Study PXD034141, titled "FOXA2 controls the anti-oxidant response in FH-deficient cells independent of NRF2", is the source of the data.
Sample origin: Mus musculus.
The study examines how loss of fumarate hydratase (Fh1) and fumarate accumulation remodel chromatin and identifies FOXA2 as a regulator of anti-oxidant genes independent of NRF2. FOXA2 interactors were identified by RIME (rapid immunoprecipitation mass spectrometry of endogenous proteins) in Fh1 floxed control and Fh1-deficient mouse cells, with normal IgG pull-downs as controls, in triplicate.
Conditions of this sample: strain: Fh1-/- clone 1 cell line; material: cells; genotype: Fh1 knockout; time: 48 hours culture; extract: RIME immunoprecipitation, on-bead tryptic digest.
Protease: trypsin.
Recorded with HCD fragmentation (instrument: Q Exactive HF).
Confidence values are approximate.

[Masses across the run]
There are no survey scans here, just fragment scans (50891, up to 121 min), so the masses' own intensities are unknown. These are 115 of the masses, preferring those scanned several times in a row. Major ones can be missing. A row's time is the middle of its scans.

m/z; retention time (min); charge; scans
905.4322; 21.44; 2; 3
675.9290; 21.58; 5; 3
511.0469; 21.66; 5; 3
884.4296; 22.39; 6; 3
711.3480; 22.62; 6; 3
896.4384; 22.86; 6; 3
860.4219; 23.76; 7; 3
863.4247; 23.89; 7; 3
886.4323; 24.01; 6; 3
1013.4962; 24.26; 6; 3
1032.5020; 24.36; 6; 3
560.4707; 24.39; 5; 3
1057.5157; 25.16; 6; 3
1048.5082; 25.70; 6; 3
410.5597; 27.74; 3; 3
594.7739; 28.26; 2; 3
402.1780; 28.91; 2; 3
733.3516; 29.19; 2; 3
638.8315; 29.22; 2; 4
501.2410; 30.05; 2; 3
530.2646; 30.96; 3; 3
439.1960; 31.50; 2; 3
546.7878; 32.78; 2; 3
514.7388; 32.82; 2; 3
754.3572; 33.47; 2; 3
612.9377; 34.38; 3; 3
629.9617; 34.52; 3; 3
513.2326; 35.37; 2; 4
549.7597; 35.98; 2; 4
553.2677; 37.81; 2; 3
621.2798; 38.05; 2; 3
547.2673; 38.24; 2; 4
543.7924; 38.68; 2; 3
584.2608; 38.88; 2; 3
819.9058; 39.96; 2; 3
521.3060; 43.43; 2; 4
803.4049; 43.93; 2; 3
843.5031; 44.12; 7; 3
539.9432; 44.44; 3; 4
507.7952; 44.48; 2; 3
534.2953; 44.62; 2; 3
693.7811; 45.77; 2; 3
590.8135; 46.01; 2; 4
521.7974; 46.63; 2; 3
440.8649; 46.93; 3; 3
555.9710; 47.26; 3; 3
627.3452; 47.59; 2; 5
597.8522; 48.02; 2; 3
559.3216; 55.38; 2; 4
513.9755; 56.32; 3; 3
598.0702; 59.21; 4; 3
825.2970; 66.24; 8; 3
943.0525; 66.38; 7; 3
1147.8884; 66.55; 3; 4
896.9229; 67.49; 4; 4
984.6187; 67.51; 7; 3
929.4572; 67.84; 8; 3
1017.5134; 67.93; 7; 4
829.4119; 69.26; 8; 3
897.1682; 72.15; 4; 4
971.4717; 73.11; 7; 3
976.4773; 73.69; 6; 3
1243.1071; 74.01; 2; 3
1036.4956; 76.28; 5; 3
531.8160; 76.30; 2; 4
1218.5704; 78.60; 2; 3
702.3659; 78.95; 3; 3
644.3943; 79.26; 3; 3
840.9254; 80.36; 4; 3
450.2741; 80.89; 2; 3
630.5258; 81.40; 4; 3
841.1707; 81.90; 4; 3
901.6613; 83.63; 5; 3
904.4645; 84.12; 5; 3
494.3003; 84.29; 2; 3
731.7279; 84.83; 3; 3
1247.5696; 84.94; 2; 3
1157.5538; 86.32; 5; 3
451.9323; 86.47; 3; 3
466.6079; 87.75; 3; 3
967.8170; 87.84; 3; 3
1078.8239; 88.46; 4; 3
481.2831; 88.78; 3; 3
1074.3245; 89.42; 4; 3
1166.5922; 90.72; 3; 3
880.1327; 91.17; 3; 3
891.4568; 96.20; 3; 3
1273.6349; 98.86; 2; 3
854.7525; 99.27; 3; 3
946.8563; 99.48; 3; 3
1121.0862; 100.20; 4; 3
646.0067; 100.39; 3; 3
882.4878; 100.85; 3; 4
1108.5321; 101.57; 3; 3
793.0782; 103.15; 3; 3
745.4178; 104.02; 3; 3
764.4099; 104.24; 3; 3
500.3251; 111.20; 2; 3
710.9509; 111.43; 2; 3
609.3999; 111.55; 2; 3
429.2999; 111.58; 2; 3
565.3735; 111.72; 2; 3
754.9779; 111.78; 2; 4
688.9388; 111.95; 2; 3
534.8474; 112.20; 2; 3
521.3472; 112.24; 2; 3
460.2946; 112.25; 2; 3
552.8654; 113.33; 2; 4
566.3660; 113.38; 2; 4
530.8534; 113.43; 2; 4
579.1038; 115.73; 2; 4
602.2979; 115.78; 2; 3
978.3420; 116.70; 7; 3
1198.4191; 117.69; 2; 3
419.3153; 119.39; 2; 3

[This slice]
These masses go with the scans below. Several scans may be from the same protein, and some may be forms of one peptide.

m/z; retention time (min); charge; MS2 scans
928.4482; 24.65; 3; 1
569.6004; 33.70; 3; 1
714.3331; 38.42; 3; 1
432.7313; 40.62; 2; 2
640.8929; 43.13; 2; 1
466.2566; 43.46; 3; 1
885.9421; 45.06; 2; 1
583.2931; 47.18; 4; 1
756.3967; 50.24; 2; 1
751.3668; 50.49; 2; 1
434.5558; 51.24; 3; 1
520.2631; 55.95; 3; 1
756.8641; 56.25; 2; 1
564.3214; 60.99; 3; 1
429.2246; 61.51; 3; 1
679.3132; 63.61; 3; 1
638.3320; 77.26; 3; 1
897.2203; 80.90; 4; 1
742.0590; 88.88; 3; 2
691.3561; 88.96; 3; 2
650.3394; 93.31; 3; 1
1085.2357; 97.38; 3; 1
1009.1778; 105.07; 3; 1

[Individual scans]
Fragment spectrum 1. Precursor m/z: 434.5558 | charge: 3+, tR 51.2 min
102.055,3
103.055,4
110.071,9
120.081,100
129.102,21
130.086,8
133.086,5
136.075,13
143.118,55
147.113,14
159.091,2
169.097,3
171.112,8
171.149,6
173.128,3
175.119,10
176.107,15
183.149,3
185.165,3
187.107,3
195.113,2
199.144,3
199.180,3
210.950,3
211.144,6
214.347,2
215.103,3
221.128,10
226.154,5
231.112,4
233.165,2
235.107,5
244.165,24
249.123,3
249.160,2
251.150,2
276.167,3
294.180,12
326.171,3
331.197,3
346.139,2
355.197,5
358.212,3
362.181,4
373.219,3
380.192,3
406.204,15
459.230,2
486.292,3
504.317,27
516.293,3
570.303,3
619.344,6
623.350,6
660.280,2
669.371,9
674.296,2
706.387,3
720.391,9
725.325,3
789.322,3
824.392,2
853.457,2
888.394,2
Peak labels:
147.11  y1+
244.17  y2+
187.11  y3++
486.29  y4+
623.35  y5+
459.23  y7++
171.11  b2+
129.10  y1-H2O+
130.09  y1-NH3+
226.15  y2-H2O+
355.20  y3-H2O+
706.39  y6-CH4SO+
853.46  y7-CH4SO+
143.12  a2+
215.10  internal VD
251.15  internal HL
362.18  internal HLE-H2O
380.19  internal HLE
102.06  imm. E
110.07  imm. H
120.08  imm. F
Assignment: GLVDFM(+15.99)HLEPK
Certainty: 0.99
Competing matches: nothing close

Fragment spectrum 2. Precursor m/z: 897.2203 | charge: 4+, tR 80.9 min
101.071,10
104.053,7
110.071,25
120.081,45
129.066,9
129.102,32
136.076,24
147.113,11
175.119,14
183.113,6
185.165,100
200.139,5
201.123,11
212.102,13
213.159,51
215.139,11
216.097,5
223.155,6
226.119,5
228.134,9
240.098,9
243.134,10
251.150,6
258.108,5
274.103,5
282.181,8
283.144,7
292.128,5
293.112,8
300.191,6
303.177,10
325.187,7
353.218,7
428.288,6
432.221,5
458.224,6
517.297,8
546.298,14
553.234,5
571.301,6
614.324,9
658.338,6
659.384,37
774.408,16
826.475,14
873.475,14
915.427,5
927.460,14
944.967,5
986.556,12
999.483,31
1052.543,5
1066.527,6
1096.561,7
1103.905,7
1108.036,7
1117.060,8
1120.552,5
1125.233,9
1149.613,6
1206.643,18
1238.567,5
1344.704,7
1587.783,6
Peak labels:
175.12  y1+
546.30  y6+
659.38  y7+
774.41  y8+
873.48  y9+
986.56  y10+
1149.61  y11+
1206.64  y12+
1587.78  y15+
1066.53  y21++
1117.06  y22++
1125.23  y33+++
213.16  b2+
300.19  b3+
826.48  b8+
1108.04  y22-H2O++
282.18  b3-H2O+
353.22  b4-H2O+
185.17  a2+
183.11  internal LS-H2O
201.12  internal LS
215.14  internal LT
216.10  internal GGT
243.13  internal LE
258.11  internal ADA
274.10  internal SAD
104.05  imm. M
110.07  imm. H
136.08  imm. Y
Assignment: VLSADALRPGM(+15.99)LLTGTVSSLEDHGYLVDIGVGGTR
Certainty: 0.90
Competing matches: nothing close

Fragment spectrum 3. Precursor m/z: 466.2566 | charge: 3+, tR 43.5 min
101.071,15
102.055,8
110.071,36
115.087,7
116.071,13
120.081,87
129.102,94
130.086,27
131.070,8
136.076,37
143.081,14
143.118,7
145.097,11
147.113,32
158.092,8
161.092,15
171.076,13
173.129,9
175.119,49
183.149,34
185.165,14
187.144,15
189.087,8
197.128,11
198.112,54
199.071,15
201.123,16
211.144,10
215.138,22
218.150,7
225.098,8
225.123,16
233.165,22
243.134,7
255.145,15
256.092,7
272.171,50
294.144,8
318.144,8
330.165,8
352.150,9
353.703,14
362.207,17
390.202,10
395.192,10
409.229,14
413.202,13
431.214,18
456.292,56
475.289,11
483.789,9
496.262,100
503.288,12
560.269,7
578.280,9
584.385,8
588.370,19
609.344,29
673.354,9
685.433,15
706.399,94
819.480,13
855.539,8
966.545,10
Peak labels:
175.12  y1+
272.17  y2+
409.23  y3+
496.26  y4+
609.34  y5+
706.40  y6+
353.70  y6++
819.48  y7+
966.55  y8+
189.09  b2+
431.21  b3+
578.28  b4+
158.09  y1-NH3+
255.15  y2-NH3+
171.08  b2-H2O+
413.20  b3-H2O+
560.27  b4-H2O+
673.35  b5-H2O+
161.09  a2+
173.13  internal IS-CO
183.15  internal LP-CO
201.12  internal IS
211.14  internal LP
225.10  internal SH
330.17  internal SK(+114.03)
362.21  internal K(+114.03)F-CO
390.20  internal K(+114.03)F
503.29  internal K(+114.03)FL
110.07  imm. H
120.08  imm. F
Assignment: TSK(+114.03)FLPISHPR
Certainty: 0.90
Competing matches: nothing close

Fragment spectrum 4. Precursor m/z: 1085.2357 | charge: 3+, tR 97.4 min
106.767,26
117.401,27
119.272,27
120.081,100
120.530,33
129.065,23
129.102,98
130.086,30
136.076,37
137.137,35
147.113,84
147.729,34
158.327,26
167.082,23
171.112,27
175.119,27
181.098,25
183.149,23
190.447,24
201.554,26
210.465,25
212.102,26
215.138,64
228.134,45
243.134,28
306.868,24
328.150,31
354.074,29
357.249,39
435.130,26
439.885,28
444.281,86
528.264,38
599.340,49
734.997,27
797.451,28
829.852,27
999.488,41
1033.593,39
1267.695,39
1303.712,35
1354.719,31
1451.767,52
Peak labels:
147.11  y1+
357.25  y3+
444.28  y4+
1033.59  y9+
1267.70  y11+
1354.72  y12+
1451.77  y13+
599.34  b5+
129.10  y1-H2O+
130.09  y1-NH3+
328.15  internal PET
528.26  internal PETLS
120.08  imm. F
Assignment: VKEELPETLSVLNFDSPSSFFESLISPIK isolated at M+1
Certainty: 0.80
Competing matches: VKEELPETLSVLN(+0.98)FDSPSSFFESLISPIK, 0.10

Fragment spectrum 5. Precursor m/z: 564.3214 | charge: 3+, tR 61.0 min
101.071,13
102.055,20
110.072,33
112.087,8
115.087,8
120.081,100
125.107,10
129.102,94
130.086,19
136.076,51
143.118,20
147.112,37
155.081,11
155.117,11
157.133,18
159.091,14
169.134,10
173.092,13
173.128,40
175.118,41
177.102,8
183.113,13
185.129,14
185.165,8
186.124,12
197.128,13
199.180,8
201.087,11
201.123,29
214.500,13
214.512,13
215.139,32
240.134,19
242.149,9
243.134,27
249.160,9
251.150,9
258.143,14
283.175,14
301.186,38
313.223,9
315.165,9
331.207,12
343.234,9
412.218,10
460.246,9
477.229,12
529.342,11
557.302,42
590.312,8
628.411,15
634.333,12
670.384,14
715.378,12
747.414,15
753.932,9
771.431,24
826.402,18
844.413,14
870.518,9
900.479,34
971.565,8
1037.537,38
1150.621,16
Peak labels:
175.12  y1+
331.21  y3+
460.25  y4+
557.30  y5+
670.38  y6+
771.43  y7+
900.48  y8+
1037.54  y9+
1150.62  y10+
201.12  b2+
258.14  b3+
183.11  b2-H2O+
240.13  b3-H2O+
173.13  a2+
315.17  internal SGIG
102.06  imm. E
110.07  imm. H
112.09  imm. R-NH3
Assignment: LSGIGILHETLPEVGR
Certainty: 0.99
Competing matches: nothing close

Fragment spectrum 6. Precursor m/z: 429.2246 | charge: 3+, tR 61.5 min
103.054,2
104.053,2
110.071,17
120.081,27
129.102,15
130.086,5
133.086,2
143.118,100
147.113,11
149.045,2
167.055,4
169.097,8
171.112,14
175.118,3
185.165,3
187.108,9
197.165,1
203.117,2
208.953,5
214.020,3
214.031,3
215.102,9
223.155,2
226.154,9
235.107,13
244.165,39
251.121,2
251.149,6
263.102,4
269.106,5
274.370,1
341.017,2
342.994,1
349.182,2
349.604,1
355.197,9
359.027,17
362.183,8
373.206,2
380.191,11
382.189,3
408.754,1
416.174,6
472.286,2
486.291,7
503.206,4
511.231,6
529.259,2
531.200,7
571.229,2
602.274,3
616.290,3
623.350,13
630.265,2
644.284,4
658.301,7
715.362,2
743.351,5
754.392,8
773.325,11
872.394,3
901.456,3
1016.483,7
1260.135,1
Against scan 1, the neutral mass is about 15.99 Da lighter. Recurring here: scan 1's b2+, y1+, y2+, y3++, y4+ and y5+.
Peak labels:
147.11  y1+
244.17  y2+
373.21  y3+
187.11  y3++
486.29  y4+
623.35  y5+
754.39  y6+
901.46  y7+
1016.48  y8+
171.11  b2+
129.10  y1-H2O+
130.09  y1-NH3+
226.15  y2-H2O+
355.20  y3-H2O+
143.12  a2+
215.10  internal VD
223.16  internal HL-CO
235.11  internal DF-CO
251.15  internal HL
263.10  internal DF
269.11  internal MH
362.18  internal HLE-H2O
380.19  internal HLE
382.19  internal MHL
416.17  internal FMH
511.23  internal MHLE
529.26  internal FMHL
531.20  internal DFMH
104.05  imm. M
110.07  imm. H
120.08  imm. F
Assignment: GLVDFMHLEPK
Certainty: 0.99
Competing matches: nothing close

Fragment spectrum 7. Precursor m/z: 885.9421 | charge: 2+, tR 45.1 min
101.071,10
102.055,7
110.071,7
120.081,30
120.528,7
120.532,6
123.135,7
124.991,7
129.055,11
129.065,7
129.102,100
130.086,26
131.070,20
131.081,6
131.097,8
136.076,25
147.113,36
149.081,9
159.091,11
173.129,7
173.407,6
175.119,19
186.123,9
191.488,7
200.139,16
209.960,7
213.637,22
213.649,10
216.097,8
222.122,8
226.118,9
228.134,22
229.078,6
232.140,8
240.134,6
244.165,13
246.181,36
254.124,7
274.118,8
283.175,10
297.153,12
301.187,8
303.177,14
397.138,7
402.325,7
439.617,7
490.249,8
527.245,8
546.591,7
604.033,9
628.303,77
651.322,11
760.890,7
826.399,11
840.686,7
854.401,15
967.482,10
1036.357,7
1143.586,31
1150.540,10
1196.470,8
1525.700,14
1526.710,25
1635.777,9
Peak labels:
147.11  y1+
246.18  y2+
490.25  y4+
1143.59  y10+
628.30  b5+
854.40  b7+
967.48  b8+
1525.70  b13+
129.10  y1-H2O+
130.09  y1-NH3+
254.12  b2-NH3+
1150.54  b10-H2O+
826.40  a7+
102.06  imm. E
1526.71  b13+ iso1
Assignment: NRIEDPEINSIEDVK
Certainty: 0.90
Competing matches: nothing close

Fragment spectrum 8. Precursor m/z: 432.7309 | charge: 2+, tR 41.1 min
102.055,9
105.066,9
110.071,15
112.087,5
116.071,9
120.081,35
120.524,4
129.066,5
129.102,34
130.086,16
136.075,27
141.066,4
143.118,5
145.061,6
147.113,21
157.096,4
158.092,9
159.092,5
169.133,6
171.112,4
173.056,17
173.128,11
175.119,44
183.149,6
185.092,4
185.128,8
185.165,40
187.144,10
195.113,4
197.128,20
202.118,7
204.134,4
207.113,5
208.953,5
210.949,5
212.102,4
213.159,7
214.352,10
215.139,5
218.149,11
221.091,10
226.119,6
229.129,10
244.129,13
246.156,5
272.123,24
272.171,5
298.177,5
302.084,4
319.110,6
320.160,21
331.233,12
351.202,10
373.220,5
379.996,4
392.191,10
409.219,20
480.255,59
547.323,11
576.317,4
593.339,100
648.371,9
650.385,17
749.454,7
Peak labels:
175.12  y1+
246.16  y2+
409.22  y3+
480.26  y4+
593.34  y5+
173.06  b2+
272.12  b3+
158.09  y1-NH3+
229.13  y2-NH3+
392.19  y3-NH3+
576.32  y5-NH3+
145.06  a2+
244.13  a3+
129.10  internal GV-CO
157.10  internal GV
185.13  internal LA
185.17  internal VL-CO
213.16  internal VL
112.09  imm. R-NH3
136.08  imm. Y
Assignment: DGVLAYAR
Certainty: 0.99
Competing matches: nothing close

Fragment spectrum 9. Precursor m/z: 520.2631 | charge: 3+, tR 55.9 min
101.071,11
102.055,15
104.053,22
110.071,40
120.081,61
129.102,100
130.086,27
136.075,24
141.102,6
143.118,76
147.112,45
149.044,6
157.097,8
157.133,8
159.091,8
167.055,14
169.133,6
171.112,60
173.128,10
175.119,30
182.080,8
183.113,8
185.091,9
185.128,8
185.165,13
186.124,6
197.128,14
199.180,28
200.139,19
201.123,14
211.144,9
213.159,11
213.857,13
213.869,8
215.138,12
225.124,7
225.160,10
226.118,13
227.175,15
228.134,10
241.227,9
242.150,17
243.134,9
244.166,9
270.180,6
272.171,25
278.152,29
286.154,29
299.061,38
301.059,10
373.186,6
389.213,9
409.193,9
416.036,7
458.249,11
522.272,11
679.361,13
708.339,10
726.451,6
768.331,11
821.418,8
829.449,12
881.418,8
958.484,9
Peak labels:
147.11  y1+
278.15  y2+
409.19  y3+
522.27  y4+
708.34  y6+
821.42  y7+
958.48  y8+
171.11  b2+
270.18  b3+
129.10  y1-H2O+
130.09  y1-NH3+
143.12  a2+
104.05  imm. M
110.07  imm. H
Assignment: GLVPSM(+15.99)HLADIMMK
Certainty: 0.99
Competing matches: nothing close

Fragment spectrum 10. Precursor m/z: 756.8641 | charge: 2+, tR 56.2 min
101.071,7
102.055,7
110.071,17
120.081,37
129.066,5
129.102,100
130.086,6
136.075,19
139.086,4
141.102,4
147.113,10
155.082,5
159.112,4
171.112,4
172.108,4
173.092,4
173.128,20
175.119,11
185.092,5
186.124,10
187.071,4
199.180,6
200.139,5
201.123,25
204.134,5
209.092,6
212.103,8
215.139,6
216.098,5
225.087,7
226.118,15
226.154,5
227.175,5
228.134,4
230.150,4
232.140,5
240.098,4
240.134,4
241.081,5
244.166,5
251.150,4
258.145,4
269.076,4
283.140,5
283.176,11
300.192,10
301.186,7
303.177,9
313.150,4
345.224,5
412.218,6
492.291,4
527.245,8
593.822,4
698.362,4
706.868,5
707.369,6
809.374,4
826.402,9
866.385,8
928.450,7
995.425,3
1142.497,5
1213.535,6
Peak labels:
147.11  y1+
866.39  y7+
995.43  y8+
1142.50  y9+
1213.54  y10+
201.12  b2+
300.19  b3+
129.10  y1-H2O+
130.09  y1-NH3+
258.15  y2-H2O+
173.13  a2+
101.07  imm. Q
102.06  imm. E
120.08  imm. F
Assignment: SLVAFEGEEQFEK
Certainty: 0.99
Competing matches: nothing close

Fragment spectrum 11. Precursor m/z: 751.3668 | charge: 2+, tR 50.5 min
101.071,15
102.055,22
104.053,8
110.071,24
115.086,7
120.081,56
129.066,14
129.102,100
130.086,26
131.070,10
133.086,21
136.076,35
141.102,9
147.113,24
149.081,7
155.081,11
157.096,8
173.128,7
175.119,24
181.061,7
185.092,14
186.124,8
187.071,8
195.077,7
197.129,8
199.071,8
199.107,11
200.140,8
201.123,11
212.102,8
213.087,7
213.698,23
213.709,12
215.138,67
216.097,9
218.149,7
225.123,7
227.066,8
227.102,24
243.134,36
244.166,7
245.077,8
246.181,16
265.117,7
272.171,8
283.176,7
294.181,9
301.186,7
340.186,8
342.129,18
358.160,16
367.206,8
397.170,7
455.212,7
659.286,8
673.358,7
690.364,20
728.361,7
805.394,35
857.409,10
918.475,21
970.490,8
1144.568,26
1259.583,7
Peak labels:
147.11  y1+
246.18  y2+
690.36  y6+
805.39  y7+
918.48  y8+
1144.57  y10+
243.13  b2+
358.16  b3+
455.21  b4+
129.10  y1-H2O+
130.09  y1-NH3+
225.12  b2-H2O+
215.14  a2+
340.19  internal PEI
342.13  internal EDP
102.06  imm. E
Assignment: IEDPEIN(+0.98)SIEDVK
Certainty: 0.99
Competing matches: nothing close

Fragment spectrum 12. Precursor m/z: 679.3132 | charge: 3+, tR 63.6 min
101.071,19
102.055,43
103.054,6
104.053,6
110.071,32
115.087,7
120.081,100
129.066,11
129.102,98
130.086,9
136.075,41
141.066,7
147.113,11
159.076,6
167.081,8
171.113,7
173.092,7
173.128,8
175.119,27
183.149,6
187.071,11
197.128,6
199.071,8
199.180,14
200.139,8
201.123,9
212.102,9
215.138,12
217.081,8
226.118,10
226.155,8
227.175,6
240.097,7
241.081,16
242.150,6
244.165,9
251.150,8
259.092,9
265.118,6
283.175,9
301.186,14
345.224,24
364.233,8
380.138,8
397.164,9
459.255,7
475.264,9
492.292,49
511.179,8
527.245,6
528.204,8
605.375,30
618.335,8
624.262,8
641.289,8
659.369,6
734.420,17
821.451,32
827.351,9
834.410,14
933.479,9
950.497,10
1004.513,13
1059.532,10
Peak labels:
175.12  y1+
345.22  y3+
492.29  y4+
605.38  y5+
734.42  y6+
821.45  y7+
950.50  y8+
397.16  b3+
528.20  b4+
641.29  b5+
827.35  b7+
475.26  y4-NH3+
380.14  b3-NH3+
511.18  b4-NH3+
624.26  b5-NH3+
101.07  a1+
159.08  internal GE-CO
171.11  internal IG
187.07  internal GE
199.07  internal ES-H2O
217.08  internal ES
241.08  internal EE-H2O
259.09  internal EE
102.06  imm. E
104.05  imm. M
110.07  imm. H
120.08  imm. F
Assignment: QMHMIGEEEESEIFGLR isolated at M+1
Certainty: 0.99
Competing matches: nothing close

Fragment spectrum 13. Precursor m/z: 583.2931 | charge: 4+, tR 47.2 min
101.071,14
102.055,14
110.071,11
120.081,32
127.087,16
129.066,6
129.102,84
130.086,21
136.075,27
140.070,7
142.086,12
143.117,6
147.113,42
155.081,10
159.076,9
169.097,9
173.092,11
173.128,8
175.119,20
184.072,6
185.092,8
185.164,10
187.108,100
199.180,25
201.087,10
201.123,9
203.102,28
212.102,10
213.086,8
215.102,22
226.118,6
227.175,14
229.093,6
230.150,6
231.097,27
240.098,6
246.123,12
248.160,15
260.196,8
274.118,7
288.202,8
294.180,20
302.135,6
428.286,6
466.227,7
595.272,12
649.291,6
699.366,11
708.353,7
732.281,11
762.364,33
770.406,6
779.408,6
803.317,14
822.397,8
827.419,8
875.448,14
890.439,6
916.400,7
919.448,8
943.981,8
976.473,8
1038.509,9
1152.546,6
Peak labels:
147.11  y1+
260.20  y2+
779.41  y13++
215.10  b2+
129.10  y1-H2O+
130.09  y1-NH3+
770.41  y13-H2O++
187.11  a2+
302.14  internal TEA
101.07  imm. Q
102.06  imm. E
Assignment: DVTEAEQAEEQAKREEQVIK
Certainty: 0.60
Competing matches: none of these, 0.40

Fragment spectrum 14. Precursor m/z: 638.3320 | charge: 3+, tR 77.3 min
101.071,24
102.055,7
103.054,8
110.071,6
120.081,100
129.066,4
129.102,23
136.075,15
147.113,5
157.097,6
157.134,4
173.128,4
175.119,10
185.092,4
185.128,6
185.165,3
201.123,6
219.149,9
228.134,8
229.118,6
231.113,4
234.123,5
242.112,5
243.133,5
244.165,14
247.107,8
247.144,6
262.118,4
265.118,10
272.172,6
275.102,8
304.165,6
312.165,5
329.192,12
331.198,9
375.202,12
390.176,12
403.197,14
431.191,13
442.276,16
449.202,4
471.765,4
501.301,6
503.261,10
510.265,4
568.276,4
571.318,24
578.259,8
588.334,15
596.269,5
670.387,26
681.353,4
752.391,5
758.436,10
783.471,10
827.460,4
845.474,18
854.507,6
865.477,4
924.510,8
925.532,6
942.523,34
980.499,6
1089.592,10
Peak labels:
147.11  y1+
244.17  y2+
331.20  y3+
501.30  y5+
588.33  y6+
758.44  y8+
845.47  y9+
942.52  y10+
471.77  y10++
1089.59  y11+
449.20  b4+
596.27  b5+
129.10  y1-H2O+
157.10  y3-H2O++
827.46  y9-H2O+
924.51  y10-H2O+
275.10  b2-H2O+
431.19  b4-H2O+
578.26  b5-H2O+
102.06  a1+
265.12  a2+
568.28  a5+
173.13  internal LS-CO
185.09  internal PS
201.12  internal LS
219.15  internal VF-CO
228.13  internal VQ
242.11  internal PSG
247.14  internal VF
304.17  internal GVF
375.20  internal FVQ
101.07  imm. Q
120.08  imm. F
136.08  imm. Y
Assignment: EYGVFVQFPSGLSGLSPK isolated at M+1
Certainty: 0.98
Competing matches: nothing close

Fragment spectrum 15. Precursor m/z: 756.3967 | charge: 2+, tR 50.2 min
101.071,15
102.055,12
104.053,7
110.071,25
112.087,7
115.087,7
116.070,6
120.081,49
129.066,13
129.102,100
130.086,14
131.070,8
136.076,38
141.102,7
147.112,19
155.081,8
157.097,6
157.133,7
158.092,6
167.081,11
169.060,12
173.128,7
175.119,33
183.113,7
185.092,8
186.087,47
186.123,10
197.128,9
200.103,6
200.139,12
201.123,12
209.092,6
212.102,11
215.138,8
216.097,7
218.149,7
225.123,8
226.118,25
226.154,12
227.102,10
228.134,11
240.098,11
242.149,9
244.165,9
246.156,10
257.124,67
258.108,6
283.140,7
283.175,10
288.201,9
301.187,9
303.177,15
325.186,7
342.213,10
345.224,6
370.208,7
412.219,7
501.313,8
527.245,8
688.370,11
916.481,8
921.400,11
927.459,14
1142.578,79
Peak labels:
175.12  y1+
246.16  y2+
688.37  y6+
916.48  y8+
1142.58  y10+
186.09  b2+
257.12  b3+
370.21  b4+
169.06  b2-NH3+
240.10  b3-NH3+
158.09  a2+
342.21  a4+
101.07  imm. Q
102.06  imm. E
112.09  imm. R-NH3
Assignment: GQAIPELDSNLQAR
Certainty: 0.99
Competing matches: nothing close

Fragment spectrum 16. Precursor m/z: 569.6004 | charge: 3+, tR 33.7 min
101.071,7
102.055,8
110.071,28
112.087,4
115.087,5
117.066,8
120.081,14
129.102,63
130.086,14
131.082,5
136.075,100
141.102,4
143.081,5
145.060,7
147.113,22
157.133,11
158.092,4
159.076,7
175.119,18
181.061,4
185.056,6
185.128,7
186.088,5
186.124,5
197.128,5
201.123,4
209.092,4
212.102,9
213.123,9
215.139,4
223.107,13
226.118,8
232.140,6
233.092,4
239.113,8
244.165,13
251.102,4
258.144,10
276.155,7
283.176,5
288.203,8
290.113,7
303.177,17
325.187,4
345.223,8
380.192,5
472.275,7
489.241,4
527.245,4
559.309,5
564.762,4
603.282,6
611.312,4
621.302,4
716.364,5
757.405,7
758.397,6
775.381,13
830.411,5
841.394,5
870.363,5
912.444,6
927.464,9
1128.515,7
Peak labels:
147.11  y1+
276.16  y2+
472.28  y4+
559.31  y5+
775.38  y7+
912.44  y8+
1128.52  y10+
564.76  y10++
621.30  y11++
145.06  b2+
129.10  y1-H2O+
130.09  y1-NH3+
258.14  y2-H2O+
290.11  b3-H2O+
117.07  a2+
102.06  imm. E
110.07  imm. H
136.08  imm. Y
Assignment: GSYSALN(+0.98)THSESPVEK
Certainty: 0.95
Competing matches: nothing close

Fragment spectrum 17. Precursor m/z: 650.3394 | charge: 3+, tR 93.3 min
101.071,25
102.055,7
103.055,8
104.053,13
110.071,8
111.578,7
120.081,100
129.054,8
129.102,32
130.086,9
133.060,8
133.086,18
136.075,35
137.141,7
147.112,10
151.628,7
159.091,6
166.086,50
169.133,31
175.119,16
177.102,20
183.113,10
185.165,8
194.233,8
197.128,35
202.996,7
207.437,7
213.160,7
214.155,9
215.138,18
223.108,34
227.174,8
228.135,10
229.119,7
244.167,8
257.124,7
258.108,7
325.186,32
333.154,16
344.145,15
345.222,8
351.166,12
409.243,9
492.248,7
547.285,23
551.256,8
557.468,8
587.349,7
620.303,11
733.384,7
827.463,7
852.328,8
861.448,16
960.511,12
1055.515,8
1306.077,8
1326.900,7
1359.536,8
Peak labels:
166.09  y1+
223.11  y2+
351.17  y3+
547.29  y5+
492.25  b4+
620.30  b5+
733.38  b6+
861.45  b8+
960.51  b9+
333.15  y3-H2O+
183.11  b2-H2O+
228.14  internal GAV
325.19  internal PVQ
344.15  internal LDD
101.07  imm. Q
120.08  imm. F
136.08  imm. Y
Assignment: ISYQQLGAVLDDVPVQGF
Certainty: 0.99
Competing matches: nothing close

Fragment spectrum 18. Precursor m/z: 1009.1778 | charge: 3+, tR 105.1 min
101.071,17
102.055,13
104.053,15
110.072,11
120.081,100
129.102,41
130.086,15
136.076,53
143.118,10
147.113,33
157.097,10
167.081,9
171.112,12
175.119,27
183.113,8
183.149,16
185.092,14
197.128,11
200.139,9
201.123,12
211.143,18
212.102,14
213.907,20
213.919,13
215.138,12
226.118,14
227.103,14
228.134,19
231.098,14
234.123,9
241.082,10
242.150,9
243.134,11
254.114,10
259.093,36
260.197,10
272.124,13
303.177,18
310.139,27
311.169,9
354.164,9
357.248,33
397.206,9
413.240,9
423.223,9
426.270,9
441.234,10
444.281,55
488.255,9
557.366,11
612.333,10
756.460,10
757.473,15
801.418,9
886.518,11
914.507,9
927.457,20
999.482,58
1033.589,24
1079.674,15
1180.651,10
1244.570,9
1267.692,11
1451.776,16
Peak labels:
147.11  y1+
260.20  y2+
357.25  y3+
444.28  y4+
557.37  y5+
757.47  y7+
886.52  y8+
1033.59  y9+
1180.65  y10+
1267.69  y11+
1451.78  y13+
259.09  b2+
129.10  y1-H2O+
130.09  y1-NH3+
426.27  y4-H2O+
241.08  b2-H2O+
354.16  b3-H2O+
102.06  a1+
231.10  a2+
254.11  internal SPS-H2O
272.12  internal SPS
441.23  internal LPET
120.08  imm. F
Assignment: EELPETLSVLNFDSPSSFFESLISPIK
Certainty: 0.90
Competing matches: nothing close

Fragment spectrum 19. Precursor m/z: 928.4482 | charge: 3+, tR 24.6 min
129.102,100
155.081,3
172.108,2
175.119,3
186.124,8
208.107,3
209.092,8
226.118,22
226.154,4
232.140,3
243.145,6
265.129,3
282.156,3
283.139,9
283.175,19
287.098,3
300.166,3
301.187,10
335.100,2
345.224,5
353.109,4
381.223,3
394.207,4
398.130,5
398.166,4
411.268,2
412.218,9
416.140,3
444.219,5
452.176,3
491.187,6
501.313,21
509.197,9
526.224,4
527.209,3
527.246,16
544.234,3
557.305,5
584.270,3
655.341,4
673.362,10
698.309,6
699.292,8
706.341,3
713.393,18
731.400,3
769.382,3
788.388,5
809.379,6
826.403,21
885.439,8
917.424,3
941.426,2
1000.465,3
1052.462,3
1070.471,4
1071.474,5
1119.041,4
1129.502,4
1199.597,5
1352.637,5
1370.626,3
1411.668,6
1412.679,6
Peak labels:
175.12  y1+
226.12  b2+
1411.67  b12+
706.34  b12++
1071.47  y18-H2O++
208.11  b2-H2O+
209.09  b2-NH3+
1412.68  b12+ iso1
Assignment: PQLQREKEQC(+57.02)GGSVEWTQHSEIR isolated at M+1
Certainty: 0.35
Competing matches: none of these, 0.65

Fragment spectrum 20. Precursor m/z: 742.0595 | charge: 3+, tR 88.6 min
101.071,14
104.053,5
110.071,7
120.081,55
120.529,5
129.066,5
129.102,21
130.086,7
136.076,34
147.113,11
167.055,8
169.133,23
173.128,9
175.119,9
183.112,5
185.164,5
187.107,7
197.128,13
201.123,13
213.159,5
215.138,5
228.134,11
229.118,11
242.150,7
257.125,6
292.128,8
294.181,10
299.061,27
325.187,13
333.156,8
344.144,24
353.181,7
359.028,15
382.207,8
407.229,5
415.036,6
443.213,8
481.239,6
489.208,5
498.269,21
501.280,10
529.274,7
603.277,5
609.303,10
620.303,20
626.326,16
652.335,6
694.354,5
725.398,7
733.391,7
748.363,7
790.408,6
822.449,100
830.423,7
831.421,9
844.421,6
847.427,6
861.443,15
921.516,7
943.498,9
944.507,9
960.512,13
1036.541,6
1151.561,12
Compared with scan 17, the neutral mass is about 275.16 Da heavier. Shared peaks include that scan's b5+, b6+, b8+ and b9+. Shifted by that mass: scan 17's y2+ to 498.27 (y4+ here), y3+ to 626.33 (y5+ here), y5+ to 822.45 (y7+ here).
Peak labels:
147.11  y1+
294.18  y2+
498.27  y4+
626.33  y5+
725.40  y6+
822.45  y7+
921.52  y8+
1036.54  y9+
1151.56  y10+
201.12  b2+
620.30  b5+
733.39  b6+
790.41  b7+
861.44  b8+
960.51  b9+
129.10  y1-H2O+
130.09  y1-NH3+
481.24  y4-NH3+
609.30  y5-NH3+
183.11  b2-H2O+
603.28  b5-NH3+
844.42  b8-NH3+
173.13  a2+
129.07  internal GA
169.13  internal VP-CO
185.16  internal VL-CO
197.13  internal VP
213.16  internal VL
228.13  internal VQ
229.12  internal LD
242.15  internal QL
257.13  internal QQ
292.13  internal YQ
325.19  internal PVQ
333.16  internal QGF
344.14  internal LDD
382.21  internal PVQG
443.21  internal VLDD
529.27  internal PVQGF
101.07  imm. Q
120.08  imm. F
136.08  imm. Y
Assignment: ISYQQLGAVLDDVPVQGFFK
Certainty: 0.99
Competing matches: nothing close

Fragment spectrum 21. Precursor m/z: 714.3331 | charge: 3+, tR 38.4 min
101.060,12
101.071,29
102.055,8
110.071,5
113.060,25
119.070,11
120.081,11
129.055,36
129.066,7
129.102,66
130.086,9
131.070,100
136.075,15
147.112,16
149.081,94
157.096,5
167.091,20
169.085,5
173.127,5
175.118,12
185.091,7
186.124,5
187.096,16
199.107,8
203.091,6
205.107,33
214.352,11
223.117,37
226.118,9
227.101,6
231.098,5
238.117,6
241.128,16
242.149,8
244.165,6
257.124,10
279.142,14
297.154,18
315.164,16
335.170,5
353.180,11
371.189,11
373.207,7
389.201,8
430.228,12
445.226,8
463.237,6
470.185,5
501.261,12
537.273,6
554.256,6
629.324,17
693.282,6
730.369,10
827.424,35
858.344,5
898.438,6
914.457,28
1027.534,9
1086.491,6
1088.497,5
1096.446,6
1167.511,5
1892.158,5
Peak labels:
147.11  y1+
373.21  y3+
430.23  y4+
501.26  y5+
629.32  y7+
315.16  y7++
730.37  y8+
827.42  y9+
914.46  y10+
1027.53  y11+
129.07  b2+
257.12  b3+
554.26  b6+
129.10  y1-H2O+
130.09  y1-NH3+
1096.45  b12-H2O+
101.07  a2+
226.12  internal AGP
297.15  internal AAGP
445.23  internal TTEI
470.19  internal PEAGD
102.06  imm. E
Assignment: AGQPEAGDGTTEISPTGAAGPEK
Certainty: 0.90
Competing matches: nothing close

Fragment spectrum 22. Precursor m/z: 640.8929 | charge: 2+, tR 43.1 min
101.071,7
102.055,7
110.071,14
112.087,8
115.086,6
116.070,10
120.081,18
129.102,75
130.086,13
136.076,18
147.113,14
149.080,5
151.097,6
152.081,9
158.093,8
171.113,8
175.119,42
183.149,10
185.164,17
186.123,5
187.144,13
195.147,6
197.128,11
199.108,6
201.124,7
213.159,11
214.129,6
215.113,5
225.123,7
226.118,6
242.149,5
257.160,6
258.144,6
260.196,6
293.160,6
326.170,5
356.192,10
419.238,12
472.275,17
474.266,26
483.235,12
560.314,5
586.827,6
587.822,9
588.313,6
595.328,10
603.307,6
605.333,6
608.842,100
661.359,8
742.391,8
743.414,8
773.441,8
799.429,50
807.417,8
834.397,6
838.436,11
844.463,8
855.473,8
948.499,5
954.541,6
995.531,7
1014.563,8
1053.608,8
Peak labels:
147.11  y1+
260.20  y2+
605.33  y5+
742.39  y6+
855.47  y7+
954.54  y8+
1053.61  y9+
129.10  y1-H2O+
130.09  y1-NH3+
419.24  y7-H2O++
110.07  imm. H
Assignment: KVVVLHVDMLK
Certainty: 0.90
Competing matches: nothing close

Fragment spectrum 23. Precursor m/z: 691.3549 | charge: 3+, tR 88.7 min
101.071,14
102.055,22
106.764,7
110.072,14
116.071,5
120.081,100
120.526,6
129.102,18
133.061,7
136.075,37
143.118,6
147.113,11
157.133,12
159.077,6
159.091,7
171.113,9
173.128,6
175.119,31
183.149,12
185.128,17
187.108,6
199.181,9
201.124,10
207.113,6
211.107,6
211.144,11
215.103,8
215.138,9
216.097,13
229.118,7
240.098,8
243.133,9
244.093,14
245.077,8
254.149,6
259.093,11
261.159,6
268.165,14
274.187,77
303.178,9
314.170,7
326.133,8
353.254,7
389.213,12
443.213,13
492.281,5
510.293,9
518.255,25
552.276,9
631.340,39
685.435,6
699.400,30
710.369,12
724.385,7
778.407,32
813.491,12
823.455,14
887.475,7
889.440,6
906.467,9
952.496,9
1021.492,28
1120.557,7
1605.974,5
Peak labels:
175.12  y1+
274.19  y2+
389.21  y3+
518.26  y4+
631.34  y5+
778.41  y6+
906.47  y7+
1021.49  y8+
1120.56  y9+
185.13  b2+
314.17  b3+
443.21  b4+
710.37  b7+
823.46  b8+
952.50  b9+
889.44  y7-NH3+
552.28  y9-NH3++
157.13  a2+
143.12  internal LG-CO
171.11  internal LG
183.15  internal PL-CO
187.11  internal VD-CO
201.12  internal EV-CO
211.11  internal EV-H2O
211.14  internal PL
215.10  internal VD
215.14  internal LE-CO
216.10  internal DQ-CO
229.12  internal EV
243.13  internal LE
244.09  internal DQ
245.08  internal ED
259.09  internal EE
261.16  internal FL
268.17  internal PLG
510.29  internal PLGLE
101.07  imm. Q
102.06  imm. E
120.08  imm. F
Assignment: LAEEPLGLEVDQFLEDVR
Certainty: 0.99
Competing matches: nothing close

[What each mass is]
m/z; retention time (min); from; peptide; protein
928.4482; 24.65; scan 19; PQLQREKEQC(+57.02)GGSVEWTQHSEIR isolated at M+1 (only a guess); -
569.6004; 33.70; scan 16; GSYSALN(+0.98)THSESPVEK; Pdcd11
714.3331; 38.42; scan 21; AGQPEAGDGTTEISPTGAAGPEK; Nop53
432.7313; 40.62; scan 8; DGVLAYAR; Pdcd11
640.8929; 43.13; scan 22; KVVVLHVDMLK; Pdcd11
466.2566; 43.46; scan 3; TSK(+114.03)FLPISHPR; Pdcd11
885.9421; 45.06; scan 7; NRIEDPEINSIEDVK; Pdcd11
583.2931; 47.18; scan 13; DVTEAEQAEEQAKREEQVIK (uncertain); Tbl3, if the peptide is right
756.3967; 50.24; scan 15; GQAIPELDSNLQAR; Haus6
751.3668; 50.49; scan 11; IEDPEIN(+0.98)SIEDVK; Pdcd11
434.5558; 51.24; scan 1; GLVDFM(+15.99)HLEPK; Pdcd11
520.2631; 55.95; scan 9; GLVPSM(+15.99)HLADIMMK; Pdcd11
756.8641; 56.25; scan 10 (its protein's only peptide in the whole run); SLVAFEGEEQFEK; Nsd2 (rests on one peptide)
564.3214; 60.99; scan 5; LSGIGILHETLPEVGR; Haus6
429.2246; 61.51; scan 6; GLVDFMHLEPK; Pdcd11
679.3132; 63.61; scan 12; QMHMIGEEEESEIFGLR isolated at M+1; Riox2
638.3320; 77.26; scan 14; EYGVFVQFPSGLSGLSPK isolated at M+1; Pdcd11
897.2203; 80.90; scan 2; VLSADALRPGM(+15.99)LLTGTVSSLEDHGYLVDIGVGGTR; Pdcd11
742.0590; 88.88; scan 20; ISYQQLGAVLDDVPVQGFFK; Pdcd11
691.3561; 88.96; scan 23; LAEEPLGLEVDQFLEDVR; Nop53
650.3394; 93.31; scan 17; ISYQQLGAVLDDVPVQGF; Pdcd11
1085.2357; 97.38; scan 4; VKEELPETLSVLNFDSPSSFFESLISPIK isolated at M+1 (uncertain); Riox2
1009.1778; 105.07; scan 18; EELPETLSVLNFDSPSSFFESLISPIK; Riox2

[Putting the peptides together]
- Scans 1, 2, 3, 6, 7, 8, 9, 11, 14, 16, 17, 20 and 22: 12 peptides of Protein RRP5 homolog (Pdcd11, Q6NS46). These scans cover residues 178-212, 306-316, 359-378, 388-395, 478-491, 741-758, 893-903, 1111-1121, 1138-1153 and 1319-1333 of its 1862 residues.
- Scans 4, 12 and 18: 3 peptides of Ribosomal oxygenase 2 (Riox2, Q8CD15). These scans cover residues 22-50 and 402-418 of its 465 residues.
- Scans 5 and 15: 2 peptides of HAUS augmin-like complex, subunit 6 (Haus6, Q6NV99). These scans cover residues 754-769 and 802-815 of its 933 residues.
- Scans 21 and 23: 2 peptides of Ribosome biogenesis protein NOP53 (Nop53, Q8BK35). These scans cover residues 51-68 and 316-338 of its 484 residues.